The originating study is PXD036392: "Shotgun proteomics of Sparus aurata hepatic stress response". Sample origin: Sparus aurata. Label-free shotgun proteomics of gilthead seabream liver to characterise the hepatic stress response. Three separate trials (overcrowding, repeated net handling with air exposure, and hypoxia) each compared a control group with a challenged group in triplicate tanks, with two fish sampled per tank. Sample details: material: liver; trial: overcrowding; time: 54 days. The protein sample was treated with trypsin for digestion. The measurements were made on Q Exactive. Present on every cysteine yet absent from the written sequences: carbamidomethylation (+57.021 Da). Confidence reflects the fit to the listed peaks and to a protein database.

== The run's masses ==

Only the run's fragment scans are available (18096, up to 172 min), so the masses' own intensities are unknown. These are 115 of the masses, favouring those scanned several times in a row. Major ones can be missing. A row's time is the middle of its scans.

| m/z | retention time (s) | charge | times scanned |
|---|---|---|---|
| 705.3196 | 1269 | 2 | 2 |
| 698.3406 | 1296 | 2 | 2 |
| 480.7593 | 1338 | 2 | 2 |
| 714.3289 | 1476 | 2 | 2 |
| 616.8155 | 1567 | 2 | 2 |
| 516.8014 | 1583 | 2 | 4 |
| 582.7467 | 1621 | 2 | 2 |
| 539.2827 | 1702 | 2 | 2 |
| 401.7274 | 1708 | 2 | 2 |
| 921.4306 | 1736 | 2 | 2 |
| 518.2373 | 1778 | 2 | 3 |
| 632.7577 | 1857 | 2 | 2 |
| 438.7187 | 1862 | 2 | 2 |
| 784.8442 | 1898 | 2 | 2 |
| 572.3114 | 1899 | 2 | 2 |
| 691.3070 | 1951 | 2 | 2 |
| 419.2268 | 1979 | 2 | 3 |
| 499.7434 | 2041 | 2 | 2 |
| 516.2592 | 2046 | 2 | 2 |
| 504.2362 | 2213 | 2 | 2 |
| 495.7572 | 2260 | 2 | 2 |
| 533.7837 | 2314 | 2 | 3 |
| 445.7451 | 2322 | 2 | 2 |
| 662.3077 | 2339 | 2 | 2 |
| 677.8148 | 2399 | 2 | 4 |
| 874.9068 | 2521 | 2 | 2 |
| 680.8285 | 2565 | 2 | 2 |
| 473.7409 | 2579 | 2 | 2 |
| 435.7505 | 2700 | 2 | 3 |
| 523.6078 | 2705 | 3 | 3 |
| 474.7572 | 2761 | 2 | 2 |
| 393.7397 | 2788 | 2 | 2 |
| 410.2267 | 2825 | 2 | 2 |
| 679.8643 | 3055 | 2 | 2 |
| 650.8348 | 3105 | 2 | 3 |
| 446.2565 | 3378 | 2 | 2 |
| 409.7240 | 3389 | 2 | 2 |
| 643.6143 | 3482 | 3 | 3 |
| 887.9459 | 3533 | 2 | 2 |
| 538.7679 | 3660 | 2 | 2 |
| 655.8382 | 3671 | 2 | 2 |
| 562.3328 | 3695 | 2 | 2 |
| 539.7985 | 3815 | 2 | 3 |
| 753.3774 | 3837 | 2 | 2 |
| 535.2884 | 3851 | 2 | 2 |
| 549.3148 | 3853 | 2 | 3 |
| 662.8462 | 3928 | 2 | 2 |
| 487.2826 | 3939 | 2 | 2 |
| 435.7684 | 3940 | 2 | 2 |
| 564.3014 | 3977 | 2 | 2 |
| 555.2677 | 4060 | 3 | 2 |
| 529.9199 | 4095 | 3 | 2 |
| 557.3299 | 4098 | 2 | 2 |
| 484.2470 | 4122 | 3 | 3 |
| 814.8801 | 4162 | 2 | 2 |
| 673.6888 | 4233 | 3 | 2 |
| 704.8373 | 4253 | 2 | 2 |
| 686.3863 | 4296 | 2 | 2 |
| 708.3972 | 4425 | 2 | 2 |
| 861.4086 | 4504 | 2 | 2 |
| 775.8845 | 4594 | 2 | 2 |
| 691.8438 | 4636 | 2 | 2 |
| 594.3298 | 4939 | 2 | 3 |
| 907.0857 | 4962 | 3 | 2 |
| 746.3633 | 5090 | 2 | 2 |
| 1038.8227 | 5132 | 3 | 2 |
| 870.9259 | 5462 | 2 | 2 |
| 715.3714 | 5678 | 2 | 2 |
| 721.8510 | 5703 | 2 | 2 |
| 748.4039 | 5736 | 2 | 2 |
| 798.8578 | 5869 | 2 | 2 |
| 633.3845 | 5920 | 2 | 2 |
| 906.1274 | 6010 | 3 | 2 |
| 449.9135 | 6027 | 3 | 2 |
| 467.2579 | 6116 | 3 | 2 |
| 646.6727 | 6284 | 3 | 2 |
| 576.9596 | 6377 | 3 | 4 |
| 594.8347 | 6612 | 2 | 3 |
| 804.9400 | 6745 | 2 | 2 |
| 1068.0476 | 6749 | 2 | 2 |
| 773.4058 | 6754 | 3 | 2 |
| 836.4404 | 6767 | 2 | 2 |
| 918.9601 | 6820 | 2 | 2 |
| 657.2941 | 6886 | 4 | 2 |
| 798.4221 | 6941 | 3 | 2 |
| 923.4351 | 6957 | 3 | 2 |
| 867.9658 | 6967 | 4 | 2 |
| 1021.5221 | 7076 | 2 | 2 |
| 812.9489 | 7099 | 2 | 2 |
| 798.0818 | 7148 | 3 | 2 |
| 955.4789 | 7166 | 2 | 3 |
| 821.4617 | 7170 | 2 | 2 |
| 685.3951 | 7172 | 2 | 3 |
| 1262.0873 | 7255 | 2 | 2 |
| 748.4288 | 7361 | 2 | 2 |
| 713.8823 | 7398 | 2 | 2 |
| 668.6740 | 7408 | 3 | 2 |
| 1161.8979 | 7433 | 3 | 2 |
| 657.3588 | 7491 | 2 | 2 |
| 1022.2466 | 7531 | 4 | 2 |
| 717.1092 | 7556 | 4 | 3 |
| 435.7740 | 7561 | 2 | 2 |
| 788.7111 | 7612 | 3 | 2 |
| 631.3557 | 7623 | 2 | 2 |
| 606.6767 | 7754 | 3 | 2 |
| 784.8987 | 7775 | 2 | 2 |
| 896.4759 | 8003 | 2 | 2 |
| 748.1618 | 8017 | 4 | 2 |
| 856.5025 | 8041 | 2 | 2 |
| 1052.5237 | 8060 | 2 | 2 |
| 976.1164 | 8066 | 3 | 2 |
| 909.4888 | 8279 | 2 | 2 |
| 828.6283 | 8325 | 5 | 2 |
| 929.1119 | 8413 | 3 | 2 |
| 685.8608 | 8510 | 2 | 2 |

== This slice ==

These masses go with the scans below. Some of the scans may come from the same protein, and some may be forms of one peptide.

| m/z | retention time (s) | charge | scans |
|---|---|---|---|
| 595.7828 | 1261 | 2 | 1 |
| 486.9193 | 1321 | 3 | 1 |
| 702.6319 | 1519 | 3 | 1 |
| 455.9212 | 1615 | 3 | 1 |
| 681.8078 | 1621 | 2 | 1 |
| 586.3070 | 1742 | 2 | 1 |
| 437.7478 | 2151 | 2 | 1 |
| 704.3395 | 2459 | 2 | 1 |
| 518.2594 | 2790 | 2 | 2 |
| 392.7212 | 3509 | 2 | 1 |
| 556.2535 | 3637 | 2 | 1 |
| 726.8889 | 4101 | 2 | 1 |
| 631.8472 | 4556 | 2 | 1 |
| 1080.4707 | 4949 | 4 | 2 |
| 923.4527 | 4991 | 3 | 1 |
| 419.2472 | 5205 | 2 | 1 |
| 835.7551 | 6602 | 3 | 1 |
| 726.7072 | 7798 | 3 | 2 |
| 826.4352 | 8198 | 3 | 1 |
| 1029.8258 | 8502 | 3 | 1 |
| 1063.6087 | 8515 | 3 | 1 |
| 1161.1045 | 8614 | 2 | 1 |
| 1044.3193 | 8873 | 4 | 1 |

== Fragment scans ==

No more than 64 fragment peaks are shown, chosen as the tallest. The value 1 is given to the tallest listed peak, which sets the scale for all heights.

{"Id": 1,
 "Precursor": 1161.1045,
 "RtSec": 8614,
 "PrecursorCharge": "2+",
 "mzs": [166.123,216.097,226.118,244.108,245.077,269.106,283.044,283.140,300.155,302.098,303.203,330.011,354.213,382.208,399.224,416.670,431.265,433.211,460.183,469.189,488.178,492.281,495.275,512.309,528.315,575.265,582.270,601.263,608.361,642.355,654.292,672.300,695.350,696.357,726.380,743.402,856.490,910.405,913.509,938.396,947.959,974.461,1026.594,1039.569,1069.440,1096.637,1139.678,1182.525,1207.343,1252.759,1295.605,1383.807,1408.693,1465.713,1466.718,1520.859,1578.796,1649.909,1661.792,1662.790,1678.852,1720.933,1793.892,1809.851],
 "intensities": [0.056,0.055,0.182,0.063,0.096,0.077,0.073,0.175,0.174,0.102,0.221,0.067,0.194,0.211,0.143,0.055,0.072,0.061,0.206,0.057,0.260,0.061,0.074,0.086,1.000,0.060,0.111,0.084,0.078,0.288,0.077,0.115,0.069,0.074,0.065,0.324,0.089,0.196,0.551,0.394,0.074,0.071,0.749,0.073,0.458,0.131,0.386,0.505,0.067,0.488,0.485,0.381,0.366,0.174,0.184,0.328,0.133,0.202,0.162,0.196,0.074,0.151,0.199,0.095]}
Match: DEGWLAEHMLILGITNPQGVK (confidence 0.99)
Explained peaks:
* 216.097 = TN internal
* 226.118 = PQ internal
* 244.108 = GW internal
* 245.077 = b2
* 269.106 = HM internal
* 283.140 = PQG internal
* 302.098 = b3
* 303.203 = y3
* 382.208 = PQGV internal
* 431.265 = y4
* 460.183 = a4
* 469.189 = AEHM internal
* 488.178 = b4
* 495.275 = HMLI internal
* 528.315 = y5
* 601.263 = b5
* 642.355 = y6
* 654.292 = b6-H2O
* 672.300 = b6
* 726.380 = y7-NH3
* 743.402 = y7
* 856.490 = y8
* 910.405 = a8
* 913.509 = y9
* 938.396 = b8
* 1026.594 = y10
* 1069.440 = b9
* 1139.678 = y11
* 1182.525 = b10
* 1252.759 = y12
* 1295.605 = b11
* 1383.807 = y13
* 1408.693 = b12
* 1465.713 = b13
* 1466.718 = b13 13C
* 1520.859 = y14
* 1578.796 = b14
* 1649.909 = y15
* 1720.933 = y16
* 1793.892 = b16

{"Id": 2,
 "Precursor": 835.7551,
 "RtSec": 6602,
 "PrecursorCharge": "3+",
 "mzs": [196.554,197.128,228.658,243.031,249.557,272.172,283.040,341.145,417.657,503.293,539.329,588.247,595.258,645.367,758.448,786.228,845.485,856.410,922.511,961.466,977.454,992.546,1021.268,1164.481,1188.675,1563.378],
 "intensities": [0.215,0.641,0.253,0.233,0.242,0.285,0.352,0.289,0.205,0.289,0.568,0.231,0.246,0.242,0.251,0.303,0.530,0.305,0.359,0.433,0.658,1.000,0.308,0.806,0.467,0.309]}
Match: VFKEDATADPDQPVFSLAAQVTR (confidence 0.90)
Explained peaks:
* 341.145 = PDQ internal
* 503.293 = y4
* 645.367 = y6
* 758.448 = y7
* 845.485 = y8
* 977.454 = b9
* 992.546 = y9
* 1188.675 = y11

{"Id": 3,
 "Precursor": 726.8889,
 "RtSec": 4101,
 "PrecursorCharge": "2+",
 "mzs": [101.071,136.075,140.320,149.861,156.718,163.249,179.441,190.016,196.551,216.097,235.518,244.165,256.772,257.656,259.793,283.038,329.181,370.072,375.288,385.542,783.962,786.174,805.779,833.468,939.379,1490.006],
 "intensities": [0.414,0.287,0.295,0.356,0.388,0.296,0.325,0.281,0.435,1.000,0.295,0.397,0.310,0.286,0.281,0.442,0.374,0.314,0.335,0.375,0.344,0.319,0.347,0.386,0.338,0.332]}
Match: TNIYQSVVINSSK (confidence 0.90)
Explained peaks:
* 101.071 = imm. Q
* 136.075 = imm. Y
* 216.097 = b2
* 329.181 = b3
* 833.468 = y8

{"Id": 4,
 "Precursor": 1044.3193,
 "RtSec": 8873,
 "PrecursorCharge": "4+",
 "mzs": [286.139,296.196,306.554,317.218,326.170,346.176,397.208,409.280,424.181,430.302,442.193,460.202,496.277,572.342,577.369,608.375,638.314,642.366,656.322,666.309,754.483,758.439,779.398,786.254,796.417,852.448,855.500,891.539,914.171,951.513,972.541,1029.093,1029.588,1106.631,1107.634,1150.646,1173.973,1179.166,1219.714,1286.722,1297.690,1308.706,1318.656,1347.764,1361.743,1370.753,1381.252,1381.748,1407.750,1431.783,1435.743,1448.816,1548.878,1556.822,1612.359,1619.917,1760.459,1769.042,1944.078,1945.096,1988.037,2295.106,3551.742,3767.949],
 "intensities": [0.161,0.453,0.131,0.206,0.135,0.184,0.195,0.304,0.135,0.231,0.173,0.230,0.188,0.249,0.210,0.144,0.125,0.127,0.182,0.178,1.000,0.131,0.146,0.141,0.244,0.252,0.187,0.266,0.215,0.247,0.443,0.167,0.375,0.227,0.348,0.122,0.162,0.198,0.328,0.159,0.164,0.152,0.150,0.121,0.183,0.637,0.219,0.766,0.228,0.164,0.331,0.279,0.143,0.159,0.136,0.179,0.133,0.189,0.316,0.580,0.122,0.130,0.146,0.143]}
Match: VADSSPVPVVLYSVPANTGLELPLDAVTQLSQHPNILGLK plus a sodium ion in place of a proton (+21.982 Da), site not determined (confidence 0.40)
Explained peaks:
* 286.139 = b3
* 296.196 = VPV internal
* 317.218 = y3
* 326.170 = PLD internal
* 397.208 = PLDA internal
* 409.280 = PVVL internal
* 430.302 = y4
* 442.193 = b5-H2O
* 460.202 = b5
* 496.277 = PLDAV internal
* 572.342 = PVVLY internal
* 608.375 = PNILGL internal
* 638.314 = b7-H2O
* 656.322 = b7
* 754.483 = y7
* 852.448 = b9
* 891.539 = y8
* 951.513 = b10
* 972.541 = y18++
* 1029.093 = y19++
* 1029.588 = y19++ 13C
* 1106.631 = y10
* 1219.714 = y11
* 1347.764 = y12
* 1381.252 = y26++
* 1431.783 = y13-NH3
* 1448.816 = y13
* 1612.359 = y30++
* 1944.078 = y18
* 1945.096 = y18 13C

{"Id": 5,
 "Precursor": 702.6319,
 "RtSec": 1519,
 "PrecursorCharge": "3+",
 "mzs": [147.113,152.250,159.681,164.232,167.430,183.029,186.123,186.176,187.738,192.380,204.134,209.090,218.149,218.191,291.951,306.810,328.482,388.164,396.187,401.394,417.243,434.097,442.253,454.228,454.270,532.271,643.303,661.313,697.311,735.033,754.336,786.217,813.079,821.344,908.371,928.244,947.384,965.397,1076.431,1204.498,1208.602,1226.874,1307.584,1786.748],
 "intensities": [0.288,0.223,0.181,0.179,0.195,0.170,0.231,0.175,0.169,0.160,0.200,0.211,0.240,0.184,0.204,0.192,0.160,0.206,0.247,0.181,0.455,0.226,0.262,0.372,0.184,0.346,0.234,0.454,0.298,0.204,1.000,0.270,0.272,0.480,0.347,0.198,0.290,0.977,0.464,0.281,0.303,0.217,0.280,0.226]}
Match: unidentified

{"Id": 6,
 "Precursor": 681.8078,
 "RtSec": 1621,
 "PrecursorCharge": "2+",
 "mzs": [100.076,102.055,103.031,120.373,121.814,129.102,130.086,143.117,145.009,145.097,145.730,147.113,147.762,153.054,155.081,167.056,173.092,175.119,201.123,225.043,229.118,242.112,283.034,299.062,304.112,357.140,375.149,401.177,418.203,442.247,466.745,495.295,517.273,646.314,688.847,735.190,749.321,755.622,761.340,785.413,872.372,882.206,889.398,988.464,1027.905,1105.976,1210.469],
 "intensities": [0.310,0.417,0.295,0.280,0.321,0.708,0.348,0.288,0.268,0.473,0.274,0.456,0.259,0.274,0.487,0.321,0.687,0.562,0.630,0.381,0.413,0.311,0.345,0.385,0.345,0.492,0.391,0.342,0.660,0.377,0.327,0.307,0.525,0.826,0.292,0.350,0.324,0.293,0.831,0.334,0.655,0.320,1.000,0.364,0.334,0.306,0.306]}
Match: ATSDVQDEVQDR (confidence 0.99)
Explained peaks:
* 102.055 = imm. E
* 145.097 = a2
* 155.081 = b2-H2O
* 173.092 = b2
* 175.119 = y1
* 201.123 = EV-CO internal
* 229.118 = EV internal
* 242.112 = b3-H2O
* 304.112 = TSD internal
* 357.140 = b4-H2O
* 375.149 = b4
* 401.177 = y3-NH3
* 418.203 = y3
* 517.273 = y4
* 646.314 = y5
* 761.340 = y6
* 872.372 = y7-NH3
* 889.398 = y7
* 988.464 = y8

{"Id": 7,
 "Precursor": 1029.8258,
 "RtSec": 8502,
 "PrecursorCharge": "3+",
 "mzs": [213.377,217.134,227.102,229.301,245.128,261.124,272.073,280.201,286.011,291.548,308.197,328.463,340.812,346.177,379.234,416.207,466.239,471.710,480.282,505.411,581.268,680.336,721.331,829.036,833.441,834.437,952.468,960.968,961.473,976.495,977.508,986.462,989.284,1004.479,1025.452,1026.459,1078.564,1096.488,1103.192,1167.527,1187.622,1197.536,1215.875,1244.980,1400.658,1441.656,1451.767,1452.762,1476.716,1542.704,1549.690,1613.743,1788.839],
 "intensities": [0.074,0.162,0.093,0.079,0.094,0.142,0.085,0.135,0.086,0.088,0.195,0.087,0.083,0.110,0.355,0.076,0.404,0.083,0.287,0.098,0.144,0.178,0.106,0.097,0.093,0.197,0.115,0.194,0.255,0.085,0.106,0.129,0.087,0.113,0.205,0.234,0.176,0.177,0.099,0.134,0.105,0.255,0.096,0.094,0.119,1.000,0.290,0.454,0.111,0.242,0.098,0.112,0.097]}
Match: TAAAGM(+15.99)DLSGIYPPIATPFTATEDVDYQR (confidence 0.90)
Explained peaks:
* 308.197 = PPI internal
* 346.177 = TPF internal
* 379.234 = PPIA internal
* 466.239 = y3
* 480.282 = PPIAT internal
* 581.268 = y4
* 680.336 = y5
* 721.331 = y12++
* 960.968 = y17++
* 961.473 = y17++ 13C
* 986.462 = b11-H2O
* 1004.479 = b11
* 1025.452 = y8
* 1026.459 = y8 13C
* 1096.488 = y9
* 1167.527 = b12
* 1197.536 = y10
* 1441.656 = y12
* 1542.704 = y13
* 1613.743 = y14

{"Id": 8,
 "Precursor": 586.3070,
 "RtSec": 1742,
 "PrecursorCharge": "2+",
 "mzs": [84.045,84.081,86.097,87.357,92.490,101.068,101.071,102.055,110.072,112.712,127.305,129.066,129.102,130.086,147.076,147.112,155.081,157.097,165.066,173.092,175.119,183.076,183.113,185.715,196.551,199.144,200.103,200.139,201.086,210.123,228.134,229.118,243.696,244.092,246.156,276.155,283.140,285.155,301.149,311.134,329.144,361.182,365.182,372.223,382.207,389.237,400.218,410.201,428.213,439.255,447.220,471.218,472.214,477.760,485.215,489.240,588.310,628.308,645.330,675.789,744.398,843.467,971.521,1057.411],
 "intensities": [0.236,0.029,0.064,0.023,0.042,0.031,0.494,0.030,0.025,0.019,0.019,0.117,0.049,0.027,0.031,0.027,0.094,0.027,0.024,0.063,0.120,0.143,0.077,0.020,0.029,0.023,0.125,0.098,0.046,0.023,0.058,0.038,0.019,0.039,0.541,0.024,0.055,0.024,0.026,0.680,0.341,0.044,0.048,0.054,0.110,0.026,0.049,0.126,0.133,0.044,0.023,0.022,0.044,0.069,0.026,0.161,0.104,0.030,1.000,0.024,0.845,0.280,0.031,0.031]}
Match: EAQVVGVQDAR (confidence 0.99)
Explained peaks:
* 84.045 = imm. E-H2O
* 101.071 = imm. Q
* 102.055 = a1
* 129.102 = VG-CO internal
* 157.097 = VG internal
* 173.092 = a2
* 175.119 = y1
* 183.076 = b2-H2O
* 199.144 = VV internal
* 200.103 = AQ internal
* 200.139 = QV-CO internal
* 201.086 = b2
* 228.134 = QV internal
* 244.092 = QD internal
* 246.156 = y2
* 285.155 = GVQ internal
* 301.149 = a3
* 311.134 = b3-H2O
* 329.144 = b3
* 361.182 = y3
* 400.218 = a4
* 410.201 = b4-H2O
* 428.213 = b4
* 472.214 = y4-NH3
* 489.240 = y4
* 588.310 = y5
* 628.308 = y6-NH3
* 645.330 = y6
* 744.398 = y7
* 843.467 = y8
* 971.521 = y9

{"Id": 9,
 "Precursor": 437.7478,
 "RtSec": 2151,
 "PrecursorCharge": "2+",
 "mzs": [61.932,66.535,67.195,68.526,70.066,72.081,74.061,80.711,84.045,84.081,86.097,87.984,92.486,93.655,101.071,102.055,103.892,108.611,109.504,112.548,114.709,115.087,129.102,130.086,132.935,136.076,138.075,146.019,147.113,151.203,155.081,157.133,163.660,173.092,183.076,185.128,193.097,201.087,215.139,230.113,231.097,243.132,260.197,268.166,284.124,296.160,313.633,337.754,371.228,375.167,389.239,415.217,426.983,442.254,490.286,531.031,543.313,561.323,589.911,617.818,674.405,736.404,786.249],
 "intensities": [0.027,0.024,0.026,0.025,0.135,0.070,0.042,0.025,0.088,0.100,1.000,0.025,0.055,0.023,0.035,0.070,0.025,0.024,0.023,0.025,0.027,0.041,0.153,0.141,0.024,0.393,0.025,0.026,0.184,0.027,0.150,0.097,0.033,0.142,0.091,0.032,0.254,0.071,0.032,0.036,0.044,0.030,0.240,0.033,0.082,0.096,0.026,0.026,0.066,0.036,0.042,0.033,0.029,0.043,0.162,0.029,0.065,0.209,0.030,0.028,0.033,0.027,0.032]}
Match: EALATELK (confidence 0.99)
Explained peaks:
* 74.061 = imm. T
* 84.045 = imm. E-H2O
* 84.081 = imm. K-NH3
* 86.097 = imm. L/I
* 102.055 = a1
* 129.102 = y1-H2O
* 130.086 = y1-NH3
* 147.113 = y1
* 157.133 = AL-CO internal
* 173.092 = a2
* 183.076 = b2-H2O
* 185.128 = AL internal
* 201.087 = b2
* 215.139 = EL-CO internal
* 231.097 = TE internal
* 243.132 = EL internal
* 260.197 = y2
* 296.160 = b3-H2O
* 371.228 = y3-H2O
* 389.239 = y3
* 415.217 = LATE internal
* 490.286 = y4
* 543.313 = y5-H2O
* 561.323 = y5
* 674.405 = y6

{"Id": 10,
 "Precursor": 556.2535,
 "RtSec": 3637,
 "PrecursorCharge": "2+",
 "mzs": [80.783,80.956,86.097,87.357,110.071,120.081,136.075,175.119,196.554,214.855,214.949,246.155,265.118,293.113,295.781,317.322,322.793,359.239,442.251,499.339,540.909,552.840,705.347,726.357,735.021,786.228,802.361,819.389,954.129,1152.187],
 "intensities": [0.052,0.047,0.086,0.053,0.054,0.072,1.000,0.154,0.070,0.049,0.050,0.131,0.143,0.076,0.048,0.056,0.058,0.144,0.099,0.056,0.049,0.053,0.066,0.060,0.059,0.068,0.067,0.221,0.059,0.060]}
Match: YENCWLAR (confidence 0.99)
Explained peaks:
* 86.097 = imm. L/I
* 136.075 = imm. Y
* 175.119 = y1
* 246.155 = y2
* 265.118 = a2
* 293.113 = b2
* 359.239 = y3
* 705.347 = y5
* 802.361 = y6-NH3
* 819.389 = y6

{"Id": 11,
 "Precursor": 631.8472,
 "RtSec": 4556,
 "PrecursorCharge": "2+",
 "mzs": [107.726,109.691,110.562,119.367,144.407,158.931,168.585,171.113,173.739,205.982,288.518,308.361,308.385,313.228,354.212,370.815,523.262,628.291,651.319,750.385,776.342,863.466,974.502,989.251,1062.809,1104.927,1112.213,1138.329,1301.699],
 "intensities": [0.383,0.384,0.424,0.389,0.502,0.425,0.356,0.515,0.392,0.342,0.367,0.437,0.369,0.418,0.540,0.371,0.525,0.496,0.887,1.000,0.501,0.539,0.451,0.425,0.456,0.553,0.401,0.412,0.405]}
Match: LGAGTLVQFSNR (confidence 0.90)
Explained peaks:
* 171.113 = b2
* 523.262 = y4
* 651.319 = y5
* 750.385 = y6
* 863.466 = y7

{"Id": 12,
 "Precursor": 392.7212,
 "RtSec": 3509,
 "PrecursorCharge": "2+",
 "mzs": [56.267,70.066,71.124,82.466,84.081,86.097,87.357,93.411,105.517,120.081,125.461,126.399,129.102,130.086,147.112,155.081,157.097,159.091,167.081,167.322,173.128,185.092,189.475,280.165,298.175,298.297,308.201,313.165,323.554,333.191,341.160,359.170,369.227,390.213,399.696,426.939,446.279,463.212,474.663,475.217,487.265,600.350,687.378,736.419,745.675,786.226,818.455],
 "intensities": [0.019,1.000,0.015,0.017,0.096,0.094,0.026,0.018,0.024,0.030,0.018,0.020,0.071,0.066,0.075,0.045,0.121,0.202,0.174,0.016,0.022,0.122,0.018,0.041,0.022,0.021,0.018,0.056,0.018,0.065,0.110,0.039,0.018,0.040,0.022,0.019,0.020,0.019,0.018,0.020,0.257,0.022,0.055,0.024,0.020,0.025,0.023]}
Match: PSLPGWK (confidence 0.99)
Explained peaks:
* 70.066 = imm. P
* 84.081 = imm. K-NH3
* 86.097 = imm. L/I
* 129.102 = y1-H2O
* 130.086 = y1-NH3
* 147.112 = y1
* 155.081 = PG internal
* 157.097 = a2
* 159.091 = imm. W
* 167.081 = b2-H2O
* 185.092 = b2
* 280.165 = b3-H2O
* 298.175 = b3
* 333.191 = y2
* 341.160 = PGW internal
* 390.213 = y3
* 487.265 = y4
* 600.350 = y5
* 687.378 = y6

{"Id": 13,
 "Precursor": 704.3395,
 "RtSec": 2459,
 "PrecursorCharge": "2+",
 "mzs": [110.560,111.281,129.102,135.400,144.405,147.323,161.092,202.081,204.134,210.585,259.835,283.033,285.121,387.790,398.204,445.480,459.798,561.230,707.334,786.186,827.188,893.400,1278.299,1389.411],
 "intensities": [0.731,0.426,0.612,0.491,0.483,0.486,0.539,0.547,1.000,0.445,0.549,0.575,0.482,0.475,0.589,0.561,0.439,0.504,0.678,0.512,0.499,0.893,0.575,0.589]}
Match: unknown

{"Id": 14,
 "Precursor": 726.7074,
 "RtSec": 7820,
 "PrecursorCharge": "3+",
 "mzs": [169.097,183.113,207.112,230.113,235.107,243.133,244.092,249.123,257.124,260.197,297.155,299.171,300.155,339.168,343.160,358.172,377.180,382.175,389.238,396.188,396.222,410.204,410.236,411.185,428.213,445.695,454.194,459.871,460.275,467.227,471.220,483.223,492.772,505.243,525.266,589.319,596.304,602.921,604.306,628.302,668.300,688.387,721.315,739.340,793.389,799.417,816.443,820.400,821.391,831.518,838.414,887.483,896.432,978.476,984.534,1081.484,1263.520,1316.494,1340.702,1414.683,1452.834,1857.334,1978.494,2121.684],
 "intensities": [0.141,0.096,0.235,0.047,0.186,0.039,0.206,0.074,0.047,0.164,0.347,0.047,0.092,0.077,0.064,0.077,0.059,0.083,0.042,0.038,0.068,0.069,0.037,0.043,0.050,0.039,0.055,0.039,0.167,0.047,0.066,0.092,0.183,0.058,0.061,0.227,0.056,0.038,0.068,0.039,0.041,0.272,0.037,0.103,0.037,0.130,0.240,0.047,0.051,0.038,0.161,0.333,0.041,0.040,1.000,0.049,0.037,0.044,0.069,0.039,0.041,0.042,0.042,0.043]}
Match: AYFTQQVGADLPAQVEAELK (confidence 0.99)
Explained peaks:
* 169.097 = PA internal
* 207.112 = a2
* 230.113 = TQ internal
* 235.107 = b2
* 243.133 = EL internal
* 244.092 = GAD internal
* 249.123 = FT internal
* 257.124 = QQ internal
* 260.197 = y2
* 297.155 = PAQ internal
* 299.171 = AQV internal
* 300.155 = ADL internal
* 343.160 = VGAD internal
* 358.172 = TQQ internal
* 377.180 = FTQ internal
* 382.175 = b3
* 389.238 = y3
* 396.222 = PAQV internal
* 410.236 = LPAQ internal
* 428.213 = AQVE internal
* 460.275 = y4
* 483.223 = b4
* 492.772 = y9++
* 505.243 = FTQQ internal
* 525.266 = PAQVE internal
* 589.319 = y5
* 596.304 = PAQVEA internal
* 688.387 = y6
* 739.340 = b6
* 799.417 = y7-NH3
* 816.443 = y7
* 820.400 = b7-H2O
* 838.414 = b7
* 887.483 = y8
* 984.534 = y9
* 1081.484 = b10
* 1340.702 = y13

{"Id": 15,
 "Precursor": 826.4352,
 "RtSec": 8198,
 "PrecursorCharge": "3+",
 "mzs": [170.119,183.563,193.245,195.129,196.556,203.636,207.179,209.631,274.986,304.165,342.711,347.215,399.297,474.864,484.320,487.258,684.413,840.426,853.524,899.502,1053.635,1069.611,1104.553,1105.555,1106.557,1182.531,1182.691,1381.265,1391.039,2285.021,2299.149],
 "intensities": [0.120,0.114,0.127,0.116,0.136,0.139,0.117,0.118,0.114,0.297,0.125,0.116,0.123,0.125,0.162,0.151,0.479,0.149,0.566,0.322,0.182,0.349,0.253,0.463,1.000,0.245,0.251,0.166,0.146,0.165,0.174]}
Compared with scan 1, this peptide measures about 156.09 Da heavier. Shared peaks include that scan's b10. Moved by the same mass: that scan's y5 to 684.413 (y6 here), y7 to 899.502 (y8 here), y9 to 1069.611 (y10 here), y10 to 1182.691 (y11 here).
Match: DEGWLAEHMLILGITNPQGVKR (confidence 0.90)
Explained peaks:
* 342.711 = y6++
* 684.413 = y6
* 840.426 = b15++
* 899.502 = y8
* 1069.611 = y10
* 1182.531 = b10
* 1182.691 = y11

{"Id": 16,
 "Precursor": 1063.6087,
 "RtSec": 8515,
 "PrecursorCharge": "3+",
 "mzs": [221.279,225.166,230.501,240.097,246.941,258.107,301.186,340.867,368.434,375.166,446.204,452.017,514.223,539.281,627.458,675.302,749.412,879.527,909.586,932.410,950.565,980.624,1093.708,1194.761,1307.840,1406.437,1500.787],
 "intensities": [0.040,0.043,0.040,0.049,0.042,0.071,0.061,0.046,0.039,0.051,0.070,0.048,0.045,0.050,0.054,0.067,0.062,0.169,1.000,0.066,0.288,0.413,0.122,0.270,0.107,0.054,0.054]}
Match: KPEIAQVIAPYNATGAEQLTLAPGQLILIR (confidence 0.90)
Explained peaks:
* 240.097 = EQ-H2O internal
* 258.107 = EQ internal
* 375.166 = PYN internal
* 446.204 = APYN internal
* 539.281 = PEIAQ internal
* 627.458 = y5
* 749.412 = b7-NH3
* 879.527 = b8
* 909.586 = y8
* 950.565 = b9
* 980.624 = y9
* 1093.708 = y10
* 1194.761 = y11
* 1307.840 = y12

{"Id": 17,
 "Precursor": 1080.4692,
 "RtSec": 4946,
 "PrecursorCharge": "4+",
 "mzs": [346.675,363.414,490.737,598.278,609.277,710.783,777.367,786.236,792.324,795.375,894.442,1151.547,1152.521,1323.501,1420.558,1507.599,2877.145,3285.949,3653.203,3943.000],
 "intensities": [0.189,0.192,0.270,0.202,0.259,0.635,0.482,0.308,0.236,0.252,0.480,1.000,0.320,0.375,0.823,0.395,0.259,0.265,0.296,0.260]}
Match: AHDWVSVVEQPETVGGETHDQPEGQVSPGETEDEEEEEK (confidence 0.60)
Explained peaks:
* 598.278 = PEGQVS internal
* 609.277 = b5
* 710.783 = y12++
* 777.367 = b7-H2O
* 792.324 = y6
* 795.375 = b7
* 894.442 = b8
* 1151.547 = b10
* 1323.501 = y11
* 1420.558 = y12
* 1507.599 = y13

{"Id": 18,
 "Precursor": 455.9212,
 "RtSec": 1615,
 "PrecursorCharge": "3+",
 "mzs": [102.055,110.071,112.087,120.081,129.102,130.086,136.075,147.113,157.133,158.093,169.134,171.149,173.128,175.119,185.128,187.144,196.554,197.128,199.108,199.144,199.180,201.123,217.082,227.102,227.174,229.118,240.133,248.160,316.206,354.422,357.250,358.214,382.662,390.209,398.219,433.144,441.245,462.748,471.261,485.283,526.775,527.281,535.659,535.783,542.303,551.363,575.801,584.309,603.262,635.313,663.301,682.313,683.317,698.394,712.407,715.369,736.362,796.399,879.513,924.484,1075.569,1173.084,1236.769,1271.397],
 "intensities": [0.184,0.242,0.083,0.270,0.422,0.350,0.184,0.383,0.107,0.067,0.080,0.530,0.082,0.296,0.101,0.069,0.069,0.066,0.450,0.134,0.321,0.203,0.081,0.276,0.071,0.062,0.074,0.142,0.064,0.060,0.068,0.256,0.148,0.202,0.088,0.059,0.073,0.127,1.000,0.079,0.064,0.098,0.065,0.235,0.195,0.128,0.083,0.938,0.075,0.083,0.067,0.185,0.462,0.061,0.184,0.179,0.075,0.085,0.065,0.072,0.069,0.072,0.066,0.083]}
Match: VVPEPESRPLSR (confidence 0.90)
Explained peaks:
* 102.055 = imm. E
* 112.087 = imm. R-NH3
* 158.093 = y1-NH3
* 171.149 = a2
* 175.119 = y1
* 199.144 = b2
* 358.214 = y6++
* 462.748 = y8-NH3++
* 471.261 = y8++
* 526.775 = y9-H2O++
* 535.783 = y9++
* 575.801 = y10-NH3++
* 584.309 = y10++
* 698.394 = y6-NH3
* 924.484 = y8-NH3

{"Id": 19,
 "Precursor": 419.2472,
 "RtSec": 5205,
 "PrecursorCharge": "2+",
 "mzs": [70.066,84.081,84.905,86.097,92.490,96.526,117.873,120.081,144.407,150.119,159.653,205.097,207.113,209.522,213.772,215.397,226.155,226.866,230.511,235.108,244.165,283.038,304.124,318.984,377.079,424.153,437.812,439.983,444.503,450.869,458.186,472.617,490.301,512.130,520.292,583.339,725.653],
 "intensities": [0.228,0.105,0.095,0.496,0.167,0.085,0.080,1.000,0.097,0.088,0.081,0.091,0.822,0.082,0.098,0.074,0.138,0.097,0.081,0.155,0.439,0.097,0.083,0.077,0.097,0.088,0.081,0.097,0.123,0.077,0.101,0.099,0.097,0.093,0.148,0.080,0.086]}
Match: SFLFVPK (confidence 0.85)
Explained peaks:
* 70.066 = imm. P
* 84.081 = imm. K-NH3
* 86.097 = imm. L/I
* 120.081 = imm. F
* 207.113 = a2
* 226.155 = y2-H2O
* 235.108 = b2
* 244.165 = y2
* 490.301 = y4

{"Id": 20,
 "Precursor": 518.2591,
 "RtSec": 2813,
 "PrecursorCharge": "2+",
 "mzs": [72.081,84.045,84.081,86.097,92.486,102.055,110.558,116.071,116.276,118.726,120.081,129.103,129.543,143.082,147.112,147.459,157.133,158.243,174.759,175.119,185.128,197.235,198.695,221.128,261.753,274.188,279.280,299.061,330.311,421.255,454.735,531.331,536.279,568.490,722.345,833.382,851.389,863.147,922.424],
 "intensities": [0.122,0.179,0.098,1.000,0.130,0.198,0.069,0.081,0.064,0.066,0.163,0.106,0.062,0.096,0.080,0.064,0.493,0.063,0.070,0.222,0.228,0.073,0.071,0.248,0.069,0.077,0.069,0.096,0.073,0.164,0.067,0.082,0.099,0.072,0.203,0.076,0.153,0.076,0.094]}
Match: LAEGEDFVR (confidence 0.99)
Explained peaks:
* 72.081 = imm. V
* 84.045 = imm. E-H2O
* 86.097 = imm. L/I
* 102.055 = imm. E
* 120.081 = imm. F
* 157.133 = a2
* 175.119 = y1
* 185.128 = b2
* 274.188 = y2
* 421.255 = y3
* 536.279 = y4
* 722.345 = y6
* 833.382 = y7-H2O
* 851.389 = y7
* 922.424 = y8

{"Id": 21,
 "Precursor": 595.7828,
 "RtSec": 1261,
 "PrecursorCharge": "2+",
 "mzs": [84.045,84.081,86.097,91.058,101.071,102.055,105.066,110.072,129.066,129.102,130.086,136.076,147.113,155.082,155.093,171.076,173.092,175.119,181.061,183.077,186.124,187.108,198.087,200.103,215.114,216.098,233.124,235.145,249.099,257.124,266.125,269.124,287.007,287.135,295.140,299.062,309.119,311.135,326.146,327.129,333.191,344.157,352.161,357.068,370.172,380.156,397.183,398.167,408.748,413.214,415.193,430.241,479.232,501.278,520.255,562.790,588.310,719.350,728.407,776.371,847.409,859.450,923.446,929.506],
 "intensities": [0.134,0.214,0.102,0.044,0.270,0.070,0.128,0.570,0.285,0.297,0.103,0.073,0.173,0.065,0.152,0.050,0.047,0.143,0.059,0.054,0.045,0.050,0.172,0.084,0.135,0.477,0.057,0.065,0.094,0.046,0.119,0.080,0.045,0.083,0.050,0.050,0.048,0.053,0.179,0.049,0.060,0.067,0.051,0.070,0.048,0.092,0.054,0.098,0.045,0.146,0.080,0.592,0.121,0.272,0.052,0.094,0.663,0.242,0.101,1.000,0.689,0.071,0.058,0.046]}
Match: GASQAGMSAPGTR (confidence 0.99)
Explained peaks:
* 84.045 = imm. Q-NH3
* 101.071 = a2
* 129.066 = b2
* 155.082 = PG internal
* 175.119 = y1
* 198.087 = b3-H2O
* 200.103 = QA internal
* 216.098 = b3
* 257.124 = QAG internal
* 269.124 = ASQ-H2O internal
* 287.135 = ASQ internal
* 326.146 = b4-H2O
* 327.129 = b4-NH3
* 333.191 = y3
* 344.157 = b4
* 397.183 = b5-H2O
* 398.167 = b5-NH3
* 413.214 = y4-NH3
* 415.193 = b5
* 430.241 = y4
* 479.232 = y10-H2O++
* 501.278 = y5
* 588.310 = y6
* 719.350 = y7
* 776.371 = y8
* 847.409 = y9

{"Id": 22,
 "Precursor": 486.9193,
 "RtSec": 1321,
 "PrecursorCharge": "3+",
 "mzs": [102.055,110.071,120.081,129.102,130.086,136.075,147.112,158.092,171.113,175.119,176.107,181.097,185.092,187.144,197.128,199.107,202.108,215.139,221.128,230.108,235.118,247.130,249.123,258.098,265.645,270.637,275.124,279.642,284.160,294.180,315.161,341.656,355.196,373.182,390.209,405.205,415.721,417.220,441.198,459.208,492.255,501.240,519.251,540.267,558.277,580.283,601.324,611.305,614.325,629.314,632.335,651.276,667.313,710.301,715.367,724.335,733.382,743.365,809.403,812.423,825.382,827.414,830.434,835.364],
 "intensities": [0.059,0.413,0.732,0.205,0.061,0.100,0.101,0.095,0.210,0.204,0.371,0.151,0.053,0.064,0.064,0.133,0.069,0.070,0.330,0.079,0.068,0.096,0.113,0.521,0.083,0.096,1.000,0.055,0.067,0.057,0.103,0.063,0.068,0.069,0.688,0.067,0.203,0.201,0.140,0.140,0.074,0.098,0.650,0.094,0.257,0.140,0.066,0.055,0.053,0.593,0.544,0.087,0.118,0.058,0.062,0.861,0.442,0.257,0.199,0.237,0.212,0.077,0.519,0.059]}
Match: HHPSVAPTLEGGTR (confidence 0.99)
Explained peaks:
* 102.055 = imm. E
* 110.071 = imm. H
* 158.092 = y1-NH3
* 171.113 = VA internal
* 175.119 = y1
* 181.097 = PT-H2O internal
* 185.092 = PS internal
* 187.144 = TL-CO internal
* 197.128 = TL-H2O internal
* 199.107 = PT internal
* 215.139 = TL internal
* 230.108 = b4++
* 235.118 = HP internal
* 247.130 = a2
* 270.637 = b5-H2O++
* 275.124 = b2
* 279.642 = b5++
* 284.160 = PSV internal
* 315.161 = b6++
* 355.196 = PSVA internal
* 373.182 = y4-NH3
* 390.209 = y4
* 405.205 = b8-H2O++
* 415.721 = y8++
* 441.198 = b4-H2O
* 459.208 = b4
* 492.255 = y10-NH3++
* 501.240 = y5-H2O
* 519.251 = y5
* 540.267 = b5-H2O
* 558.277 = b5
* 611.305 = b6-H2O
* 614.325 = y6-H2O
* 629.314 = b6
* 632.335 = y6
* 715.367 = y7-H2O
* 733.382 = y7
* 809.403 = b8-H2O
* 812.423 = y8-H2O
* 827.414 = b8
* 830.434 = y8
Looks chimeric with: FTGSYGQGR [z=2] - b2 249.123, y4 417.220, y5 580.283, y6 667.313, y7 724.335, y8 825.382

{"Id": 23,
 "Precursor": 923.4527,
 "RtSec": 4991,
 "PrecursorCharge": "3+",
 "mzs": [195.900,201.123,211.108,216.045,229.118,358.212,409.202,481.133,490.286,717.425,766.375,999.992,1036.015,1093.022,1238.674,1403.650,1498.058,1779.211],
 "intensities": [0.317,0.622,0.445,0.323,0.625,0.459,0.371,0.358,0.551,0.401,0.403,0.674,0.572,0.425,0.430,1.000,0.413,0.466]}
Match: EVLNQDAPELQKPDEESVQELTEK (confidence 0.90)
Explained peaks:
* 201.123 = a2
* 211.108 = b2-H2O
* 229.118 = b2
* 490.286 = y4
* 766.375 = y13++
* 999.992 = y17++
* 1093.022 = y19++
* 1403.650 = y12

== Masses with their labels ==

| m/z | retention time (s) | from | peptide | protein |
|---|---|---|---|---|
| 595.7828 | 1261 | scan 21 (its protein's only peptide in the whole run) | GASQAGMSAPGTR | CNN3 (rests on one peptide) |
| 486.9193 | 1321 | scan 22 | HHPSVAPTLEGGTR | ETFDH |
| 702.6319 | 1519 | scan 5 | not assigned | - |
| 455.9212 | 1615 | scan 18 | VVPEPESRPLSR | Flavin-containing monooxygenase (A0A671UZP8) |
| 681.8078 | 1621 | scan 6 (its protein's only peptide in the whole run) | ATSDVQDEVQDR | plekha6 (rests on one peptide) |
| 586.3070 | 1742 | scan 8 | EAQVVGVQDAR | ACSF2 |
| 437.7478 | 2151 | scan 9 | EALATELK | Glutathione S-transferase rho (A0A671U177) |
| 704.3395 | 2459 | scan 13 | not assigned | - |
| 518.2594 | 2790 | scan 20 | LAEGEDFVR | phosphoenolpyruvate carboxykinase (GTP) (A0A671VLK4) |
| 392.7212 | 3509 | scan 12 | PSLPGWK | phosphoenolpyruvate carboxykinase (GTP) (A0A671VLK4) |
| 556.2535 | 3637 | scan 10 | YENCWLAR | phosphoenolpyruvate carboxykinase (GTP) (A0A671VLK4) |
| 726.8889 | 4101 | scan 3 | TNIYQSVVINSSK | Flavin-containing monooxygenase (A0A671UZP8) |
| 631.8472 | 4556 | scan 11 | LGAGTLVQFSNR | Soluble scavenger receptor cysteine-rich domain-containing protein SSC5D (A0A671VY82) |
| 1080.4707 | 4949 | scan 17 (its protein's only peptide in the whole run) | AHDWVSVVEQPETVGGETHDQPEGQVSPGETEDEEEEEK (uncertain) | FAM114A1, if the peptide is right (rests on one peptide) |
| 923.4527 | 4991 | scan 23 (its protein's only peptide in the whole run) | EVLNQDAPELQKPDEESVQELTEK | SNW1 (rests on one peptide) |
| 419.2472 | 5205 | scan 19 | SFLFVPK | PEPD |
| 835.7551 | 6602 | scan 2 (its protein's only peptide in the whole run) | VFKEDATADPDQPVFSLAAQVTR | CIAO1 (rests on one peptide) |
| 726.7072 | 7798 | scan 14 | AYFTQQVGADLPAQVEAELK | phosphoenolpyruvate carboxykinase (GTP) (A0A671VLK4) |
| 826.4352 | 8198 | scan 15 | DEGWLAEHMLILGITNPQGVKR | phosphoenolpyruvate carboxykinase (GTP) (A0A671VLK4) |
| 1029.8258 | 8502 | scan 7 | TAAAGM(+15.99)DLSGIYPPIATPFTATEDVDYQR | HOGA1 |
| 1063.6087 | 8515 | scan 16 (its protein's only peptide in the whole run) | KPEIAQVIAPYNATGAEQLTLAPGQLILIR | ITSN1 (rests on one peptide) |
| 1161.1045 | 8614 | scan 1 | DEGWLAEHMLILGITNPQGVK | phosphoenolpyruvate carboxykinase (GTP) (A0A671VLK4) |
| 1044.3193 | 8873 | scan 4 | VADSSPVPVVLYSVPANTGLELPLDAVTQLSQHPNILGLK with a sodium ion in place of a proton (+21.982 Da) (unlocalised) (only a guess) | HOGA1, if the peptide is right |

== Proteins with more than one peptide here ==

- Scans 1, 10, 12, 14, 15 and 20: 6 peptides of phosphoenolpyruvate carboxykinase (GTP) (LOC115570473, A0A671VLK4). These scans cover residues 83-90, 196-204, 270-291, 311-317 and 600-619 of its 627 residues.
- Scans 3 and 18: 2 peptides of Flavin-containing monooxygenase (LOC115591443, A0A671UZP8). These scans cover residues 95-107 and 546-557 of its 594 residues.